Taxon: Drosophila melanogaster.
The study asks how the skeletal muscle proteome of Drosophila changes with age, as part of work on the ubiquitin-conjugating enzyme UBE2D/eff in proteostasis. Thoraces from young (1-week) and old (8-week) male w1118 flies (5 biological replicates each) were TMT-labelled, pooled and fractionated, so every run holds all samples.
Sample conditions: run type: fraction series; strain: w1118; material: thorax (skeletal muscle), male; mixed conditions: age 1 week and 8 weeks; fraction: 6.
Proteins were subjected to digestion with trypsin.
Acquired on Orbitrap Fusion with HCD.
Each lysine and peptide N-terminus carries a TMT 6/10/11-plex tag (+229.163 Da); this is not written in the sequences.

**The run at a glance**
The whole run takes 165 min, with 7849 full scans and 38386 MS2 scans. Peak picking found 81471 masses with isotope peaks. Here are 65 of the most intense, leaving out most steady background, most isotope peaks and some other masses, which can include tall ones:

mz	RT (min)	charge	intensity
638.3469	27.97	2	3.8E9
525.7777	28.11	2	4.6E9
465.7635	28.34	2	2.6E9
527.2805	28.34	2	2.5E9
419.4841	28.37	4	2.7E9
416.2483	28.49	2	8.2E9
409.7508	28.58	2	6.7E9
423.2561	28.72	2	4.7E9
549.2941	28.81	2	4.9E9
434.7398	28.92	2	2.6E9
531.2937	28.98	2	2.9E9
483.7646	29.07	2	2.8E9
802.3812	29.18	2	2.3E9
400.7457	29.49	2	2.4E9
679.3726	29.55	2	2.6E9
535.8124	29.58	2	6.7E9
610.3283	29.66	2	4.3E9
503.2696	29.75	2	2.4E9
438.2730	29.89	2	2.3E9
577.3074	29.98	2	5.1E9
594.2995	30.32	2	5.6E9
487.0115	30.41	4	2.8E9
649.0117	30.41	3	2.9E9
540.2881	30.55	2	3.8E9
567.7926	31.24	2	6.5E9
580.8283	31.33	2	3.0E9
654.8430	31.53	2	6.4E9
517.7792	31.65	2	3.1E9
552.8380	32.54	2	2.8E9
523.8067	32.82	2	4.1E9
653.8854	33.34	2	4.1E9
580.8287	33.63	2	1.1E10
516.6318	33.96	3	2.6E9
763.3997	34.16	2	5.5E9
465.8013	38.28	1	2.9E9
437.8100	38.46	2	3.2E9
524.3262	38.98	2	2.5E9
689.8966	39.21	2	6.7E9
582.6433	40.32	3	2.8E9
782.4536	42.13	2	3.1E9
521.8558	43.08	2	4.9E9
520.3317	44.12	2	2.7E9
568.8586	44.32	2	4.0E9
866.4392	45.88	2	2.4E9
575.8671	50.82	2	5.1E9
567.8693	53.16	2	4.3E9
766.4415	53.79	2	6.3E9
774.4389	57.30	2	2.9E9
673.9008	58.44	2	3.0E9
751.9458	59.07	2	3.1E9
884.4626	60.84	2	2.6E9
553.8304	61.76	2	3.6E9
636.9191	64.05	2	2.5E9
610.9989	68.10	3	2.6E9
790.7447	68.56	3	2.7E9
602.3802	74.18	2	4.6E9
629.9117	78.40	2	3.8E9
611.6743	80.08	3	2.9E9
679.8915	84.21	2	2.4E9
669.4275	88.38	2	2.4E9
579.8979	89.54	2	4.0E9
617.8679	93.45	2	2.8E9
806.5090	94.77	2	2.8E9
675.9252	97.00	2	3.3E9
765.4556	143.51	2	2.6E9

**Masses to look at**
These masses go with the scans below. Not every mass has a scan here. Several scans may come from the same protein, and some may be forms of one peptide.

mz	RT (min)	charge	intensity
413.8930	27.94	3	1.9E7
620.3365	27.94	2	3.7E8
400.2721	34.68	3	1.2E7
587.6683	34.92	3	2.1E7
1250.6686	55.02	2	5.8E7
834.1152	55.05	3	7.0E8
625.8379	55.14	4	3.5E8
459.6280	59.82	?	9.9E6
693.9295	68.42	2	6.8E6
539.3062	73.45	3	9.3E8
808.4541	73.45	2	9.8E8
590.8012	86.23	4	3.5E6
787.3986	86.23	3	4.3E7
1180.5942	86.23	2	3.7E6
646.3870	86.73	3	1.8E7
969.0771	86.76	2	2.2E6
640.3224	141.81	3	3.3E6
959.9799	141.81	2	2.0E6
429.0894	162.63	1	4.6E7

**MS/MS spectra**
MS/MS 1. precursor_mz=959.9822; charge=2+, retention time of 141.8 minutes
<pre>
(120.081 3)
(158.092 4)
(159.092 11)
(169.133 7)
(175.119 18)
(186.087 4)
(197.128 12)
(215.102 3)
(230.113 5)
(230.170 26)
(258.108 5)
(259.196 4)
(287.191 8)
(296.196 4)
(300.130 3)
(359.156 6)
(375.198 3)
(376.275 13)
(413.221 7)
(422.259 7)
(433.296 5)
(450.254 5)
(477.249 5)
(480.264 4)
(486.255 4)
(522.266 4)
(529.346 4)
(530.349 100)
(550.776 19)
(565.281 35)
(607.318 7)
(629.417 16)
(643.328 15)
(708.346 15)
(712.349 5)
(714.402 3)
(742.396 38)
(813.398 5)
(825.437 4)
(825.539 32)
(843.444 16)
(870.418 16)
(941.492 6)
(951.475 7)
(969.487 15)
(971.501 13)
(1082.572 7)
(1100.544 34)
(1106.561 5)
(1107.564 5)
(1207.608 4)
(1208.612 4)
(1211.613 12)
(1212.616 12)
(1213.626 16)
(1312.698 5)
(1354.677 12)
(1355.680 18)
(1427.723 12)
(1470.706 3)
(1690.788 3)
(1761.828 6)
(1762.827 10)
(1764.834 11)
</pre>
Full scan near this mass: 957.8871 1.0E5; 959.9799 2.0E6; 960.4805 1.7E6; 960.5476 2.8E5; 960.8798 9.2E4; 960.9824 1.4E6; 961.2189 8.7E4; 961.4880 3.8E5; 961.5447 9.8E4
Rank 1: GYDFTGVLEWFAER
Conf.: 0.99
From: AT21416p (Past1, Q8T8W3)
Ions assigned:
m/z 120.081: F immonium
m/z 158.092: y(1)-NH3
m/z 159.092: W immonium
m/z 175.119: y(1)
m/z 230.170: whole tag
m/z 259.196: a(1)
m/z 287.191: b(1)
m/z 375.198: y(3)
m/z 422.259: a(2)
m/z 450.254: b(2)
m/z 522.266: y(4)
m/z 565.281: b(3)
m/z 708.346: y(5)
m/z 712.349: b(4)
m/z 813.398: b(5)
m/z 870.418: b(6)
m/z 941.492: a(7)
m/z 969.487: b(7)
m/z 1082.572: b(8)
m/z 1106.561: y(9)
m/z 1107.564: y(9) isotope
m/z 1207.608: y(10)
m/z 1208.612: y(10) isotope
m/z 1211.613: b(9)
m/z 1212.616: b(9) isotope
m/z 1213.626: b(9) 2nd isotope
m/z 1354.677: y(11)
m/z 1355.680: y(11) isotope

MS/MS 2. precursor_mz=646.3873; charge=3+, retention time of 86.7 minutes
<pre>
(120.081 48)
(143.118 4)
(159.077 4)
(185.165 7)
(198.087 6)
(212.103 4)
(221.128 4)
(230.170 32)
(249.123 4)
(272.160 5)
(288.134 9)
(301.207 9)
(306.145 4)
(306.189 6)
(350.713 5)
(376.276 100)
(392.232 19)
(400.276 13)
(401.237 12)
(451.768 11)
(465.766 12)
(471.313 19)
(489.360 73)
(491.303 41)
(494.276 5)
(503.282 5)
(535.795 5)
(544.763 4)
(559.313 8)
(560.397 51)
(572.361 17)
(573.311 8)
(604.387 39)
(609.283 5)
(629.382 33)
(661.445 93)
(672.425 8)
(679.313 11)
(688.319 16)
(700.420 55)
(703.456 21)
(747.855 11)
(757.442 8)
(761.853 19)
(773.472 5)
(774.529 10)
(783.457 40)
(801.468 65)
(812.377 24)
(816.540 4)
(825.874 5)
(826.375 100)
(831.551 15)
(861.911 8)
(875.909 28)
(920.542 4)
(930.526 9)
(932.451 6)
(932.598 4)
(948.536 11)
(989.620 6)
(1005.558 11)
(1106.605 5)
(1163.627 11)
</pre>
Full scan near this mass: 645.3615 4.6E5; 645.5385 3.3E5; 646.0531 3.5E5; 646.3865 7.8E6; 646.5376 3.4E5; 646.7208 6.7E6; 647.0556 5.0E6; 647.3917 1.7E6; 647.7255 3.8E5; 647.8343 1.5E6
Rank 1: AVATGATFGTGITAIK
Conf.: 0.99
From: Proline dehydrogenase 1, mitochondrial (slgA, Q04499)
Ions assigned:
m/z 120.081: F immonium
m/z 159.077: TG internal
m/z 221.128: TF-CO internal
m/z 230.170: whole tag
m/z 249.123: TF internal
m/z 272.160: VAT internal
m/z 288.134: TFG-H2O internal
m/z 301.207: b(1)
m/z 306.145: TFG internal
m/z 376.276: y(1)
m/z 400.276: b(2)
m/z 471.313: b(3)
m/z 489.360: y(2)
m/z 560.397: y(3)
m/z 572.361: b(4)
m/z 629.382: b(5)
m/z 661.445: y(4)
m/z 672.425: a(6)
m/z 700.420: b(6)
m/z 773.472: a(7)
m/z 774.529: y(5)
m/z 783.457: b(7)-H2O
m/z 801.468: b(7)
m/z 831.551: y(6)
m/z 920.542: a(8)
m/z 930.526: b(8)-H2O
m/z 932.598: y(7)
m/z 948.536: b(8)
m/z 989.620: y(8)
m/z 1005.558: b(9)
m/z 1106.605: b(10)
m/z 1163.627: b(11)

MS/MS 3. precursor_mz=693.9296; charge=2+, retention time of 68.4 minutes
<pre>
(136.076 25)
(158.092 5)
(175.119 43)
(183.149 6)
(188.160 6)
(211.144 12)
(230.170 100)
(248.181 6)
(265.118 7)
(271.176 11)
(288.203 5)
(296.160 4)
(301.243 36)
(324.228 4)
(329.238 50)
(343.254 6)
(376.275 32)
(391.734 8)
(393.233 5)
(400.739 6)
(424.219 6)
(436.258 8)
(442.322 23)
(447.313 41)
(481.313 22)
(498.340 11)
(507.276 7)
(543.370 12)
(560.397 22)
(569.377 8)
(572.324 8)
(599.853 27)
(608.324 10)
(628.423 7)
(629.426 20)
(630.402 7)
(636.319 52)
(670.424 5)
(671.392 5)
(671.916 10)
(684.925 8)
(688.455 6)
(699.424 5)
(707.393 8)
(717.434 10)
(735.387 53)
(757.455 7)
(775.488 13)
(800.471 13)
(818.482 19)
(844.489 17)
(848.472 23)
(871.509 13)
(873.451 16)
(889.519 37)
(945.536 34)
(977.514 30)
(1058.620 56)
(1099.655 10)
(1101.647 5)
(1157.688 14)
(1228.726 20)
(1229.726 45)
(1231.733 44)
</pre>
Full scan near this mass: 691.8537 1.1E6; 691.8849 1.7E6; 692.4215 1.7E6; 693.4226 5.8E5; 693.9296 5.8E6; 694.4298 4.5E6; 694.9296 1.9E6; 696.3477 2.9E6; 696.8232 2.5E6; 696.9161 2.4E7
Rank 1: VLTSSTAPLIR
Conf.: 0.99
From: UPF0488 protein CG14286 (CG14286, Q9VE11)
Ions assigned:
m/z 158.092: y(1)-NH3
m/z 175.119: y(1)
m/z 230.170: whole tag
m/z 271.176: y(2)-NH3
m/z 288.203: y(2)
m/z 301.243: a(1)
m/z 324.228: PLI internal
m/z 329.238: b(1)
m/z 442.322: b(2)
m/z 481.313: y(4)-NH3
m/z 498.340: y(4)
m/z 543.370: b(3)
m/z 569.377: y(5)
m/z 630.402: b(4)
m/z 670.424: y(6)
m/z 684.925: parent-H2O^2+
m/z 699.424: b(5)-H2O
m/z 717.434: b(5)
m/z 757.455: y(7)
m/z 800.471: b(6)-H2O
m/z 818.482: b(6)
m/z 844.489: y(8)
m/z 871.509: b(7)-H2O
m/z 889.519: b(7)
m/z 945.536: y(9)
m/z 1058.620: y(10)
m/z 1099.655: b(9)

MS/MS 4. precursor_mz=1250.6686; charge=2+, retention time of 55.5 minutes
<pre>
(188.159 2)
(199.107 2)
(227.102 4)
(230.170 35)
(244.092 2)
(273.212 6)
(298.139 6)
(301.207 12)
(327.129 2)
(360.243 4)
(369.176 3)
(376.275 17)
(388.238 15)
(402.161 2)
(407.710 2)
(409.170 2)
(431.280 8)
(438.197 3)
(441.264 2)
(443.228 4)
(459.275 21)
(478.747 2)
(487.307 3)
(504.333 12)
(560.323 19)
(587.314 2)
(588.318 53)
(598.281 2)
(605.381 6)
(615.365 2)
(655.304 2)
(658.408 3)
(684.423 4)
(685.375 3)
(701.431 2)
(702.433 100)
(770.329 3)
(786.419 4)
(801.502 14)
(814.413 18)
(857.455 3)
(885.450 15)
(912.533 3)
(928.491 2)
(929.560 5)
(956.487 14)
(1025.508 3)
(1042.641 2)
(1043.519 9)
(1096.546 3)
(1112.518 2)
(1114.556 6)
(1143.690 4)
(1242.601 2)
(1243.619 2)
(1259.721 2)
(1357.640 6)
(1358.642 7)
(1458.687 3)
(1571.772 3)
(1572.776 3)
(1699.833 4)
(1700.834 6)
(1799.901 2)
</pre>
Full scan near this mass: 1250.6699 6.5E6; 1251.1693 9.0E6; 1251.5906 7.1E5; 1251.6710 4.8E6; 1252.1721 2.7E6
Rank 1: ASAEPEAASAQDTLQVPTQK
Conf.: 0.99
From: Stretchin-Mlck, isoform R (Strn-Mlck, A1ZA73)
Ions assigned:
m/z 199.107: PT internal
m/z 227.102: EP internal
m/z 230.170: whole tag
m/z 244.092: QD internal
m/z 273.212: a(1)
m/z 298.139: AEP internal
m/z 301.207: b(1)
m/z 360.243: a(2)
m/z 369.176: PEAA internal
m/z 376.275: y(1)
m/z 388.238: b(2)
m/z 402.161: SAQD internal
m/z 431.280: a(3)
m/z 441.264: b(3)-H2O
m/z 459.275: b(3)
m/z 487.307: y(2)-NH3
m/z 504.333: y(2)
m/z 560.323: a(4)
m/z 588.318: b(4)
m/z 605.381: y(3)
m/z 684.423: y(4)-H2O
m/z 685.375: b(5)
m/z 702.433: y(4)
m/z 786.419: a(6)
m/z 801.502: y(5)
m/z 814.413: b(6)
m/z 857.455: a(7)
m/z 885.450: b(7)
m/z 912.533: y(6)-NH3
m/z 928.491: a(8)
m/z 929.560: y(6)
m/z 956.487: b(8)
m/z 1025.508: b(9)-H2O
m/z 1042.641: y(7)
m/z 1043.519: b(9)
m/z 1096.546: b(10)-H2O
m/z 1114.556: b(10)
m/z 1143.690: y(8)
m/z 1357.640: b(12)
m/z 1358.642: b(12) isotope
m/z 1458.687: b(13)
m/z 1571.772: b(14)
m/z 1572.776: b(14) isotope
m/z 1699.833: b(15)
m/z 1700.834: b(15) isotope

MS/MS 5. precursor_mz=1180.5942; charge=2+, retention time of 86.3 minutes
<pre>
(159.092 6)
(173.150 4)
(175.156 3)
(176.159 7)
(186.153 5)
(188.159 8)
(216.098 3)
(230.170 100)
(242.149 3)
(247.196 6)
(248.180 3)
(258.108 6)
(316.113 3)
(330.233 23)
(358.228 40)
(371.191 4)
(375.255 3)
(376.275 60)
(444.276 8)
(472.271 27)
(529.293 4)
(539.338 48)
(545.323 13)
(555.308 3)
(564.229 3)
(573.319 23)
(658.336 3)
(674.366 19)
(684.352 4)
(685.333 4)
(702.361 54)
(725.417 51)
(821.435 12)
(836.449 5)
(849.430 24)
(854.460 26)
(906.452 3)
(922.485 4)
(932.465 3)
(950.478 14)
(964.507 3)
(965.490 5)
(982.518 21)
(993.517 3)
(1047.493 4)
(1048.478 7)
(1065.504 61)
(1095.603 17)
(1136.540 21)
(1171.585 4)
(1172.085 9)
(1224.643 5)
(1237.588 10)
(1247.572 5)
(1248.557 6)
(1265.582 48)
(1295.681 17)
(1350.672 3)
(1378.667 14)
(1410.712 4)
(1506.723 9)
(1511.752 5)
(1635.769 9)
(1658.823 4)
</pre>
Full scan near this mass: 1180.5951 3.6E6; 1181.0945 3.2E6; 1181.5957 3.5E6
Rank 1: QNTEFTDAEIQEWYK
Conf.: 0.99
From: Neurocalcin homolog (Nca, P42325)
Ions assigned:
m/z 159.092: W immonium
m/z 216.098: NT internal
m/z 230.170: whole tag
m/z 242.149: IQ internal
m/z 258.108: QE internal
m/z 316.113: DAE internal
m/z 330.233: a(1)
m/z 358.228: b(1)
m/z 371.191: EIQ internal
m/z 376.275: y(1)
m/z 444.276: a(2)
m/z 472.271: b(2)
m/z 539.338: y(2)
m/z 545.323: a(3)
m/z 555.308: b(3)-H2O
m/z 573.319: b(3)
m/z 674.366: a(4)
m/z 684.352: b(4)-H2O
m/z 685.333: b(4)-NH3
m/z 702.361: b(4)
m/z 725.417: y(3)
m/z 821.435: a(5)
m/z 836.449: y(4)-H2O
m/z 849.430: b(5)
m/z 854.460: y(4)
m/z 922.485: a(6)
m/z 932.465: b(6)-H2O
m/z 950.478: b(6)
m/z 964.507: y(5)-H2O
m/z 965.490: y(5)-NH3
m/z 982.518: y(5)
m/z 1047.493: b(7)-H2O
m/z 1048.478: b(7)-NH3
m/z 1065.504: b(7)
m/z 1095.603: y(6)
m/z 1136.540: b(8)
m/z 1171.585: parent-H2O^2+
m/z 1172.085: parent-NH3^2+
m/z 1224.643: y(7)
m/z 1237.588: a(9)
m/z 1247.572: b(9)-H2O
m/z 1248.557: b(9)-NH3
m/z 1265.582: b(9)
m/z 1295.681: y(8)
m/z 1350.672: a(10)
m/z 1378.667: b(10)
m/z 1410.712: y(9)
m/z 1506.723: b(11)
m/z 1511.752: y(10)
m/z 1635.769: b(12)
m/z 1658.823: y(11)

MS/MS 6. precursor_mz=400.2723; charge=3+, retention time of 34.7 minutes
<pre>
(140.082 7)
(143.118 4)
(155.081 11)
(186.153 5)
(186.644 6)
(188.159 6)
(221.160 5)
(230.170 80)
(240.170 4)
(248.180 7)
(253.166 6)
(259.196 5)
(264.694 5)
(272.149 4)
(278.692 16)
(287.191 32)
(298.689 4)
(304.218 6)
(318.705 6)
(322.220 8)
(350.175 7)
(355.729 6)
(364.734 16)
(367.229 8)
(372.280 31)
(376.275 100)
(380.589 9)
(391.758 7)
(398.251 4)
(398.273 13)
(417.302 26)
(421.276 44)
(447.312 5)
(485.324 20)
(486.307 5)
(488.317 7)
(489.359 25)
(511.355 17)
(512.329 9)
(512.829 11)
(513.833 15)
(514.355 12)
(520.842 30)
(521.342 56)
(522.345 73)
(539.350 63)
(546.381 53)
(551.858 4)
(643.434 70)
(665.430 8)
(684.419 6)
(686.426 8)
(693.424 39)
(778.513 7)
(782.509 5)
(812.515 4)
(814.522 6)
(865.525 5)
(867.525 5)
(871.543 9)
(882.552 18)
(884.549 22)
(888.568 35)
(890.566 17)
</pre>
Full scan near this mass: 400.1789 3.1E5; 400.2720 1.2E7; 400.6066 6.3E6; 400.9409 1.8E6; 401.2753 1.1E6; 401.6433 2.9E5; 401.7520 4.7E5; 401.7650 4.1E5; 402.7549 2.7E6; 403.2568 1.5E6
Rank 1: GRIPVAK
Conf.: 0.80
From: GH02426p (CG33111, Q7YTY2), if the peptide is right
Ions assigned:
m/z 230.170: whole tag
m/z 259.196: a(1)
m/z 278.692: b(3)^2+
m/z 287.191: b(1)
m/z 318.705: b(4)-NH3^2+
m/z 322.220: y(4)^2+
m/z 376.275: y(1)
m/z 447.312: y(2)
m/z 539.350: b(3)-NH3
m/z 546.381: y(3)
m/z 643.434: y(4)

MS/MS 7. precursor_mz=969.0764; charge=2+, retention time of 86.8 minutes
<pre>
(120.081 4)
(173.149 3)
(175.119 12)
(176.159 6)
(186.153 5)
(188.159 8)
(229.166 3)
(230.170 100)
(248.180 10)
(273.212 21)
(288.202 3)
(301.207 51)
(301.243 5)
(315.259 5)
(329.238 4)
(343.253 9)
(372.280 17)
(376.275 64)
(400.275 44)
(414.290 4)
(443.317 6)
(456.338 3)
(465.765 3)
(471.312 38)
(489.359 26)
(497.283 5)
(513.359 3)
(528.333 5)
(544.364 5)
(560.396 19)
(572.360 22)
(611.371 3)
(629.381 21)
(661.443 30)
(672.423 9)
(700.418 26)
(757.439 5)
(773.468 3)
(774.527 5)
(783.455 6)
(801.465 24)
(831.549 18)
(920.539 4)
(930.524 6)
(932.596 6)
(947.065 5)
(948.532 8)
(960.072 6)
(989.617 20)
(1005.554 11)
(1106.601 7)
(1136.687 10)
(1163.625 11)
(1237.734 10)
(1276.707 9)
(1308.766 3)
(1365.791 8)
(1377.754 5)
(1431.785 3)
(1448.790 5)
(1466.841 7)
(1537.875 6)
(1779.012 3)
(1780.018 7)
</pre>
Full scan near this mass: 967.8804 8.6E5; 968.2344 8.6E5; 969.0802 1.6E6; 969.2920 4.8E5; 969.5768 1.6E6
The same neutral mass as scan 2, at another charge and at about the same time. The peaks in common include scan 2's y(1), y(2), y(3), y(4), y(5), y(6), y(7) and y(8).
Rank 1: AVATGATFGTGITAIK
Conf.: 0.99
From: Proline dehydrogenase 1, mitochondrial (slgA, Q04499)
Ions assigned:
m/z 120.081: F immonium
m/z 230.170: whole tag
m/z 273.212: a(1)
m/z 301.207: b(1)
m/z 372.280: a(2)
m/z 376.275: y(1)
m/z 400.275: b(2)
m/z 443.317: a(3)
m/z 471.312: b(3)
m/z 489.359: y(2)
m/z 544.364: a(4)
m/z 560.396: y(3)
m/z 572.360: b(4)
m/z 611.371: b(5)-H2O
m/z 629.381: b(5)
m/z 661.443: y(4)
m/z 672.423: a(6)
m/z 700.418: b(6)
m/z 773.468: a(7)
m/z 774.527: y(5)
m/z 783.455: b(7)-H2O
m/z 801.465: b(7)
m/z 831.549: y(6)
m/z 920.539: a(8)
m/z 930.524: b(8)-H2O
m/z 932.596: y(7)
m/z 948.532: b(8)
m/z 960.072: parent-H2O^2+
m/z 989.617: y(8)
m/z 1005.554: b(9)
m/z 1106.601: b(10)
m/z 1136.687: y(9)
m/z 1163.625: b(11)
m/z 1237.734: y(10)
m/z 1276.707: b(12)
m/z 1308.766: y(11)
m/z 1365.791: y(12)
m/z 1377.754: b(13)
m/z 1448.790: b(14)
m/z 1466.841: y(13)
m/z 1537.875: y(14)

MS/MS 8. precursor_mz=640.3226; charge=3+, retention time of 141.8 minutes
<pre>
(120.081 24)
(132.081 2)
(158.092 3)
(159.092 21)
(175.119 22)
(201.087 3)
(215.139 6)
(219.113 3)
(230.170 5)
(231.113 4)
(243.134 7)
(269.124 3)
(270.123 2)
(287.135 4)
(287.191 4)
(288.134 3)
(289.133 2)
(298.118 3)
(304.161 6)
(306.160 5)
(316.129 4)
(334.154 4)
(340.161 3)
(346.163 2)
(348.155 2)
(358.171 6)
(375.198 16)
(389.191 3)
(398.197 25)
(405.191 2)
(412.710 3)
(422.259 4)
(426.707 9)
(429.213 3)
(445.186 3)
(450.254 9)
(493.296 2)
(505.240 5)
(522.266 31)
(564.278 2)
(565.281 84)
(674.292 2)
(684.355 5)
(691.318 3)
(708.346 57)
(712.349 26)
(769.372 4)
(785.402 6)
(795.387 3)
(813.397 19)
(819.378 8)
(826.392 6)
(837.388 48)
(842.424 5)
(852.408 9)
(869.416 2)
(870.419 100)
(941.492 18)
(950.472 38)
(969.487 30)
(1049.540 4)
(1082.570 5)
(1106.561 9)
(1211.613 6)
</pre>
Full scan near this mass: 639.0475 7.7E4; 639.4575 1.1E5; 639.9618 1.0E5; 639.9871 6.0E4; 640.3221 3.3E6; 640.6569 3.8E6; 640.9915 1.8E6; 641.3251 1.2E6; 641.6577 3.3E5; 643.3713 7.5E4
Same neutral mass as scan 1, in a different charge state and at about the same time. The peaks in common include scan 1's b(7), b(8), b(9), y(1), y(3), y(4), y(5) and y(9).
Rank 1: GYDFTGVLEWFAER
Conf.: 0.99
From: AT21416p (Past1, Q8T8W3)
Ions assigned:
m/z 120.081: F immonium
m/z 158.092: y(1)-NH3
m/z 159.092: W immonium
m/z 175.119: y(1)
m/z 201.087: AE internal
m/z 215.139: LE-CO internal
m/z 219.113: FA internal
m/z 230.170: whole tag
m/z 243.134: LE internal
m/z 287.135: y(2)-NH3
m/z 287.191: b(1)
m/z 288.134: EW-CO internal
m/z 298.118: EW-H2O internal
m/z 304.161: y(2)
m/z 306.160: WF-CO internal
m/z 316.129: EW internal
m/z 334.154: WF internal
m/z 346.163: y(5)-NH3^2+
m/z 348.155: FAE internal
m/z 358.171: y(3)-NH3
m/z 375.198: y(3)
m/z 405.191: WFA internal
m/z 422.259: a(2)
m/z 429.213: LEW internal
m/z 450.254: b(2)
m/z 505.240: y(4)-NH3
m/z 522.266: y(4)
m/z 565.281: b(3)
m/z 684.355: a(4)
m/z 691.318: y(5)-NH3
m/z 708.346: y(5)
m/z 712.349: b(4)
m/z 785.402: a(5)
m/z 795.387: b(5)-H2O
m/z 813.397: b(5)
m/z 819.378: y(6)-H2O
m/z 837.388: y(6)
m/z 842.424: a(6)
m/z 852.408: b(6)-H2O
m/z 870.419: b(6)
m/z 941.492: a(7)
m/z 950.472: y(7)
m/z 969.487: b(7)
m/z 1049.540: y(8)
m/z 1082.570: b(8)
m/z 1106.561: y(9)
m/z 1211.613: b(9)

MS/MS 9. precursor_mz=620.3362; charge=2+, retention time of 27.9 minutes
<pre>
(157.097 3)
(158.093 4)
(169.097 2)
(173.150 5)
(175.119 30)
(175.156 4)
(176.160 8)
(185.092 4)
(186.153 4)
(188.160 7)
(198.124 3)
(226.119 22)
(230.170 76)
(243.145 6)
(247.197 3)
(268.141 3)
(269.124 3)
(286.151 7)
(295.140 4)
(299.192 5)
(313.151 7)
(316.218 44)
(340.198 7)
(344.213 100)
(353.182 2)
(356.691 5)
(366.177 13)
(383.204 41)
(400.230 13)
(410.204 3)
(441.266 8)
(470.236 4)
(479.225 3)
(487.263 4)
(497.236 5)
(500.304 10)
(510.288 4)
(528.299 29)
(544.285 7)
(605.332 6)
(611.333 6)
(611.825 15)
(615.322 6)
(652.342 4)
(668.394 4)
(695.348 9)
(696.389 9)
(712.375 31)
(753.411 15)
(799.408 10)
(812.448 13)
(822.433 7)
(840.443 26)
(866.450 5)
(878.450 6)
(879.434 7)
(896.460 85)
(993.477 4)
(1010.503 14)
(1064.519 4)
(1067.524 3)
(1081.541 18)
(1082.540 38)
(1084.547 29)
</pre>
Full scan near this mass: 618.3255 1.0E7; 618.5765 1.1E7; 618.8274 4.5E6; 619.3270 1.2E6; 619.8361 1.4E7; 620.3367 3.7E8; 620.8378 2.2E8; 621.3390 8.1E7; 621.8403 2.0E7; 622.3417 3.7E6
Rank 1: NPSPAGSPQR
Conf.: 0.99
From: Proline dehydrogenase 1, mitochondrial (slgA, Q04499)
Ions assigned:
m/z 157.097: PS-CO internal
m/z 158.093: y(1)-NH3
m/z 169.097: PA internal
m/z 175.119: y(1)
m/z 185.092: PS internal
m/z 198.124: PQ-CO internal
m/z 226.119: PQ internal
m/z 230.170: whole tag
m/z 286.151: y(2)-NH3
m/z 295.140: SPQ-H2O internal
m/z 313.151: SPQ internal
m/z 316.218: a(1)
m/z 344.213: b(1)
m/z 353.182: PSPA internal
m/z 356.691: y(7)^2+
m/z 383.204: y(3)-NH3
m/z 400.230: y(3)
m/z 410.204: PSPAG internal
m/z 441.266: b(2)
m/z 470.236: y(4)-NH3
m/z 487.263: y(4)
m/z 497.236: PSPAGS internal
m/z 500.304: a(3)
m/z 510.288: b(3)-H2O
m/z 528.299: b(3)
m/z 544.285: y(5)
m/z 611.333: parent-H2O^2+
m/z 611.825: parent-NH3^2+
m/z 615.322: y(6)
m/z 668.394: a(5)
m/z 695.348: y(7)-NH3
m/z 696.389: b(5)
m/z 712.375: y(7)
m/z 753.411: b(6)
m/z 799.408: y(8)
m/z 812.448: a(7)
m/z 822.433: b(7)-H2O
m/z 840.443: b(7)
m/z 878.450: y(9)-H2O
m/z 879.434: y(9)-NH3
m/z 896.460: y(9)

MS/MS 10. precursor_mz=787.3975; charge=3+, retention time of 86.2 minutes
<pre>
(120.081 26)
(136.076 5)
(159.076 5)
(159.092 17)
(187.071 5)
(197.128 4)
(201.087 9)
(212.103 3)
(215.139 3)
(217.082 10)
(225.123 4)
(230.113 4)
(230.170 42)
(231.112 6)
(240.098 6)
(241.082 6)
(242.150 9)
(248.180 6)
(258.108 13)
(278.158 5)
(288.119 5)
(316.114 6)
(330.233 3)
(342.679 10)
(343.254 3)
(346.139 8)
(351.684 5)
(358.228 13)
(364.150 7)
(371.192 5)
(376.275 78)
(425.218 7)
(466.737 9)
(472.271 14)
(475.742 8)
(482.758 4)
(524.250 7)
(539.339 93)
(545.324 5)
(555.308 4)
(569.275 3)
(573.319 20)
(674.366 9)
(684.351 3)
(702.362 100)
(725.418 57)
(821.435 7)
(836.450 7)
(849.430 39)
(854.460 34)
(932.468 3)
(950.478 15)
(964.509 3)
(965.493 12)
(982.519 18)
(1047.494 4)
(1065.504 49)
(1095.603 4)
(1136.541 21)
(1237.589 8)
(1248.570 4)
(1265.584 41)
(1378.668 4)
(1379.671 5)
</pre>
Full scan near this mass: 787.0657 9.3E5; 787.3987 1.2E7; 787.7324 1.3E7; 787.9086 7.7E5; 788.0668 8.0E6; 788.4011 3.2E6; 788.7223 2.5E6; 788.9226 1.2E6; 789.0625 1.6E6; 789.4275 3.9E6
The same neutral mass as scan 5, at another charge and at about the same time. Shared peaks include scan 5's b(9), b(10), y(1), y(2), y(3), y(4), y(5) and y(6).
Rank 1: QNTEFTDAEIQEWYK
Conf.: 0.99
From: Neurocalcin homolog (Nca, P42325)
Ions assigned:
m/z 120.081: F immonium
m/z 136.076: Y immonium
m/z 159.076: DA-CO internal
m/z 159.092: W immonium
m/z 187.071: DA internal
m/z 201.087: AE internal
m/z 217.082: TD internal
m/z 230.113: QE-CO internal
m/z 230.170: whole tag
m/z 240.098: QE-H2O internal
m/z 242.150: IQ internal
m/z 258.108: QE internal
m/z 288.119: TDA internal
m/z 316.114: DAE internal
m/z 330.233: a(1)
m/z 346.139: FTD-H2O internal
m/z 358.228: b(1)
m/z 364.150: FTD internal
m/z 371.192: EIQ internal
m/z 376.275: y(1)
m/z 472.271: b(2)
m/z 482.758: y(5)-H2O^2+
m/z 539.339: y(2)
m/z 545.324: a(3)
m/z 555.308: b(3)-H2O
m/z 573.319: b(3)
m/z 674.366: a(4)
m/z 684.351: b(4)-H2O
m/z 702.362: b(4)
m/z 725.418: y(3)
m/z 821.435: a(5)
m/z 836.450: y(4)-H2O
m/z 849.430: b(5)
m/z 854.460: y(4)
m/z 932.468: b(6)-H2O
m/z 950.478: b(6)
m/z 964.509: y(5)-H2O
m/z 965.493: y(5)-NH3
m/z 982.519: y(5)
m/z 1047.494: b(7)-H2O
m/z 1065.504: b(7)
m/z 1095.603: y(6)
m/z 1136.541: b(8)
m/z 1237.589: a(9)
m/z 1265.584: b(9)
m/z 1378.668: b(10)
m/z 1379.671: b(10) isotope

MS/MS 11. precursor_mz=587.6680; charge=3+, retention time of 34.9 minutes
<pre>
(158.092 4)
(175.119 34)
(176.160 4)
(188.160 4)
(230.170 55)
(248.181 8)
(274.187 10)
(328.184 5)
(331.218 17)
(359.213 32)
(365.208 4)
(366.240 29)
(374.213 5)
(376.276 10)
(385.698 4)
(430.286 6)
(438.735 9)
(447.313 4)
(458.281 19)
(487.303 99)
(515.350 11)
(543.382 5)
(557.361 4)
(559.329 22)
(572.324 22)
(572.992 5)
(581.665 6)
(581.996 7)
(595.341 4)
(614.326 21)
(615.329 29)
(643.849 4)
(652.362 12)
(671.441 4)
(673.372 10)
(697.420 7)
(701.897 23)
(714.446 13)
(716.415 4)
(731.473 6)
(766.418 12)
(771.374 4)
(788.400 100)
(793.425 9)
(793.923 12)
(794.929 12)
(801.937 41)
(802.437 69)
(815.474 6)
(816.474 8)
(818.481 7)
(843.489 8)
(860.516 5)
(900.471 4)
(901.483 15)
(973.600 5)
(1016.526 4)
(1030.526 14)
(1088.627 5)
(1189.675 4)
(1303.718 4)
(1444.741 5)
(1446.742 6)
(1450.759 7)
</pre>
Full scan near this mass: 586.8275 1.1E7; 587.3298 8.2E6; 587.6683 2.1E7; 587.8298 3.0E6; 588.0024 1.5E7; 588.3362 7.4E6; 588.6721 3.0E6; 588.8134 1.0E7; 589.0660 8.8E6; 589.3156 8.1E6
Rank 1: EVNTDLEQAKR
Conf.: 0.99
From: Proline dehydrogenase 1, mitochondrial (slgA, Q04499)
Ions assigned:
m/z 158.092: y(1)-NH3
m/z 175.119: y(1)
m/z 230.170: whole tag
m/z 331.218: a(1)
m/z 359.213: b(1)
m/z 366.240: y(4)^2+
m/z 430.286: a(2)
m/z 458.281: b(2)
m/z 487.303: y(6)^2+
m/z 515.350: y(2)-NH3
m/z 557.361: QAK internal
m/z 572.324: b(3)
m/z 581.665: parent-H2O^3+
m/z 581.996: parent-NH3^3+
m/z 595.341: y(8)^2+
m/z 643.849: y(9)-NH3^2+
m/z 652.362: y(9)^2+
m/z 673.372: b(4)
m/z 701.897: y(10)^2+
m/z 714.446: y(4)-NH3
m/z 731.473: y(4)
m/z 771.374: b(5)-NH3
m/z 788.400: b(5)
m/z 843.489: y(5)-NH3
m/z 860.516: y(5)
m/z 901.483: b(6)
m/z 973.600: y(6)
m/z 1030.526: b(7)
m/z 1088.627: y(7)
m/z 1189.675: y(8)
m/z 1303.718: y(9)

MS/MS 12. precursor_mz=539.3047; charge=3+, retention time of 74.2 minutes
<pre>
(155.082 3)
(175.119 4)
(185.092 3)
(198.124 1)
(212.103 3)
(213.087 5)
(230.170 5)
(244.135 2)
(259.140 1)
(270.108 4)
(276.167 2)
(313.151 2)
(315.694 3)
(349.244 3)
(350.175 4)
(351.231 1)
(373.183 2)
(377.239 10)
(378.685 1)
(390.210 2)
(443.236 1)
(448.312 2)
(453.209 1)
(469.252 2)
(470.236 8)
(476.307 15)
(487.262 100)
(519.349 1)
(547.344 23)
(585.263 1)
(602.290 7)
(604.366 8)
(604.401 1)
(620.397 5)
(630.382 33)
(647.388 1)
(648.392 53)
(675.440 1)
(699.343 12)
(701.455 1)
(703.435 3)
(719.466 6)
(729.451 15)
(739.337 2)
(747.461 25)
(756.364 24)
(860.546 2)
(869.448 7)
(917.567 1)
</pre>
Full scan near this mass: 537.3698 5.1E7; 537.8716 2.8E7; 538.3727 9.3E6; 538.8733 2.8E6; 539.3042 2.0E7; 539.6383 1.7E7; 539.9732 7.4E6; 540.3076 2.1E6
Rank 1: FVATVIGPDPNTR
Conf.: 0.99
From: Stretchin-Mlck, isoform R (Strn-Mlck, A1ZA73)
Ions assigned:
m/z 155.082: GP internal
m/z 175.119: y(1)
m/z 185.092: PD-CO internal
m/z 212.103: PN internal
m/z 213.087: PD internal
m/z 230.170: whole tag
m/z 244.135: y(4)^2+
m/z 259.140: y(2)-NH3
m/z 270.108: GPD internal
m/z 276.167: y(2)
m/z 313.151: PNT internal
m/z 349.244: a(1)
m/z 350.175: y(6)^2+
m/z 373.183: y(3)-NH3
m/z 377.239: b(1)
m/z 378.685: y(7)^2+
m/z 390.210: y(3)
m/z 448.312: a(2)
m/z 469.252: y(4)-H2O
m/z 470.236: y(4)-NH3
m/z 476.307: b(2)
m/z 487.262: y(4)
m/z 519.349: a(3)
m/z 547.344: b(3)
m/z 585.263: y(5)-NH3
m/z 602.290: y(5)
m/z 620.397: a(4)
m/z 630.382: b(4)-H2O
m/z 648.392: b(4)
m/z 699.343: y(6)
m/z 719.466: a(5)
m/z 729.451: b(5)-H2O
m/z 739.337: y(7)-NH3
m/z 747.461: b(5)
m/z 756.364: y(7)
m/z 860.546: b(6)
m/z 869.448: y(8)
m/z 917.567: b(7)

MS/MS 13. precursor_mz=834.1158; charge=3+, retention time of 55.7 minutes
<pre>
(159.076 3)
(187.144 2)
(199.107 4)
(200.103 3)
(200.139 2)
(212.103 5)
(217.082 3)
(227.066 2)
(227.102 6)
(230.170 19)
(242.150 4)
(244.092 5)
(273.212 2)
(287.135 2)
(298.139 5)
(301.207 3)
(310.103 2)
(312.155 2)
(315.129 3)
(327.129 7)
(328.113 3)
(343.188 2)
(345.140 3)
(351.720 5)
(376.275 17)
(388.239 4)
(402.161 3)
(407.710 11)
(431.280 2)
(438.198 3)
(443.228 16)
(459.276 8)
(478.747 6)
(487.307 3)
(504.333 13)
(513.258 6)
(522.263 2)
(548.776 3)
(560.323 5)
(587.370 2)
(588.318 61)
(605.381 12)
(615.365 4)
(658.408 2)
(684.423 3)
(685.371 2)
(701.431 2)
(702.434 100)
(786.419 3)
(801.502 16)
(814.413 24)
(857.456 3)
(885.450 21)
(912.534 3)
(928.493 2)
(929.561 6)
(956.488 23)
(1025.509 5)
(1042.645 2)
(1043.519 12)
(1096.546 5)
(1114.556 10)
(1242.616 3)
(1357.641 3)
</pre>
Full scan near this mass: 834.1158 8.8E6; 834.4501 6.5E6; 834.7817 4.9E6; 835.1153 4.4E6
Same neutral mass as scan 4, at another charge and at about the same time. The peaks in common include that scan's b(12), y(1), y(2), y(3), y(4), y(5), y(6) and y(7).
Rank 1: ASAEPEAASAQDTLQVPTQK
Conf.: 0.99
From: Stretchin-Mlck, isoform R (Strn-Mlck, A1ZA73)
Ions assigned:
m/z 159.076: SA internal
m/z 199.107: PT internal
m/z 200.103: AQ internal
m/z 217.082: DT internal
m/z 227.102: EP internal
m/z 230.170: whole tag
m/z 242.150: LQ internal
m/z 244.092: QD internal
m/z 273.212: a(1)
m/z 287.135: SAQ internal
m/z 298.139: AEP internal
m/z 301.207: b(1)
m/z 315.129: AQD internal
m/z 327.129: QDT-H2O internal
m/z 345.140: QDT internal
m/z 351.720: y(4)^2+
m/z 376.275: y(1)
m/z 388.239: b(2)
m/z 402.161: SAQD internal
m/z 431.280: a(3)
m/z 459.276: b(3)
m/z 487.307: y(2)-NH3
m/z 504.333: y(2)
m/z 560.323: a(4)
m/z 587.370: y(3)-H2O
m/z 588.318: b(4)
m/z 605.381: y(3)
m/z 684.423: y(4)-H2O
m/z 685.371: b(5)
m/z 702.434: y(4)
m/z 786.419: a(6)
m/z 801.502: y(5)
m/z 814.413: b(6)
m/z 857.456: a(7)
m/z 885.450: b(7)
m/z 912.534: y(6)-NH3
m/z 928.493: a(8)
m/z 929.561: y(6)
m/z 956.488: b(8)
m/z 1025.509: b(9)-H2O
m/z 1042.645: y(7)
m/z 1043.519: b(9)
m/z 1096.546: b(10)-H2O
m/z 1114.556: b(10)
m/z 1242.616: b(11)
m/z 1357.641: b(12)

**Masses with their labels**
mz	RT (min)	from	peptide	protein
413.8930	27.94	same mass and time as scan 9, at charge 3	NPSPAGSPQR	slgA
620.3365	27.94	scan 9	NPSPAGSPQR	slgA
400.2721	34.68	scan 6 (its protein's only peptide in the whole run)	GRIPVAK (uncertain)	GH02426p (Q7YTY2), if the peptide is right (rests on one peptide)
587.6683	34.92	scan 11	EVNTDLEQAKR	slgA
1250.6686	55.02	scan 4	ASAEPEAASAQDTLQVPTQK	Strn-Mlck
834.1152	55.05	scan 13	ASAEPEAASAQDTLQVPTQK	Strn-Mlck
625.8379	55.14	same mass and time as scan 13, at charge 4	ASAEPEAASAQDTLQVPTQK	Strn-Mlck
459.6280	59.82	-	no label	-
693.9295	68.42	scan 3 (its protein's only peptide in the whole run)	VLTSSTAPLIR	CG14286 (rests on one peptide)
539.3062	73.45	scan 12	FVATVIGPDPNTR	Strn-Mlck
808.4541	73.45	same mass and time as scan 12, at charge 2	FVATVIGPDPNTR	Strn-Mlck
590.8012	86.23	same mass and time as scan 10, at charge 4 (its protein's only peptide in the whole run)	QNTEFTDAEIQEWYK	Nca (rests on one peptide)
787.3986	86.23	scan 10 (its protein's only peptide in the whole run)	QNTEFTDAEIQEWYK	Nca (rests on one peptide)
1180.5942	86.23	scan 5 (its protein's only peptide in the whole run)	QNTEFTDAEIQEWYK	Nca (rests on one peptide)
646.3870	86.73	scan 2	AVATGATFGTGITAIK	slgA
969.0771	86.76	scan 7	AVATGATFGTGITAIK	slgA
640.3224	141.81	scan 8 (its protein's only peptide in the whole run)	GYDFTGVLEWFAER	Past1 (rests on one peptide)
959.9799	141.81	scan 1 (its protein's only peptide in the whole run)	GYDFTGVLEWFAER	Past1 (rests on one peptide)
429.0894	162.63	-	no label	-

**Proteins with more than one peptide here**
- Scans 2, 7, 9 and 11: 3 peptides of Proline dehydrogenase 1, mitochondrial (slgA, Q04499). These scans cover residues 102-111, 293-308 and 490-500 of its 681 residues.
- Scans 4, 12 and 13: 2 peptides of Stretchin-Mlck, isoform R (Strn-Mlck, A1ZA73). These scans cover residues 13-32 and 734-746 of its 1918 residues.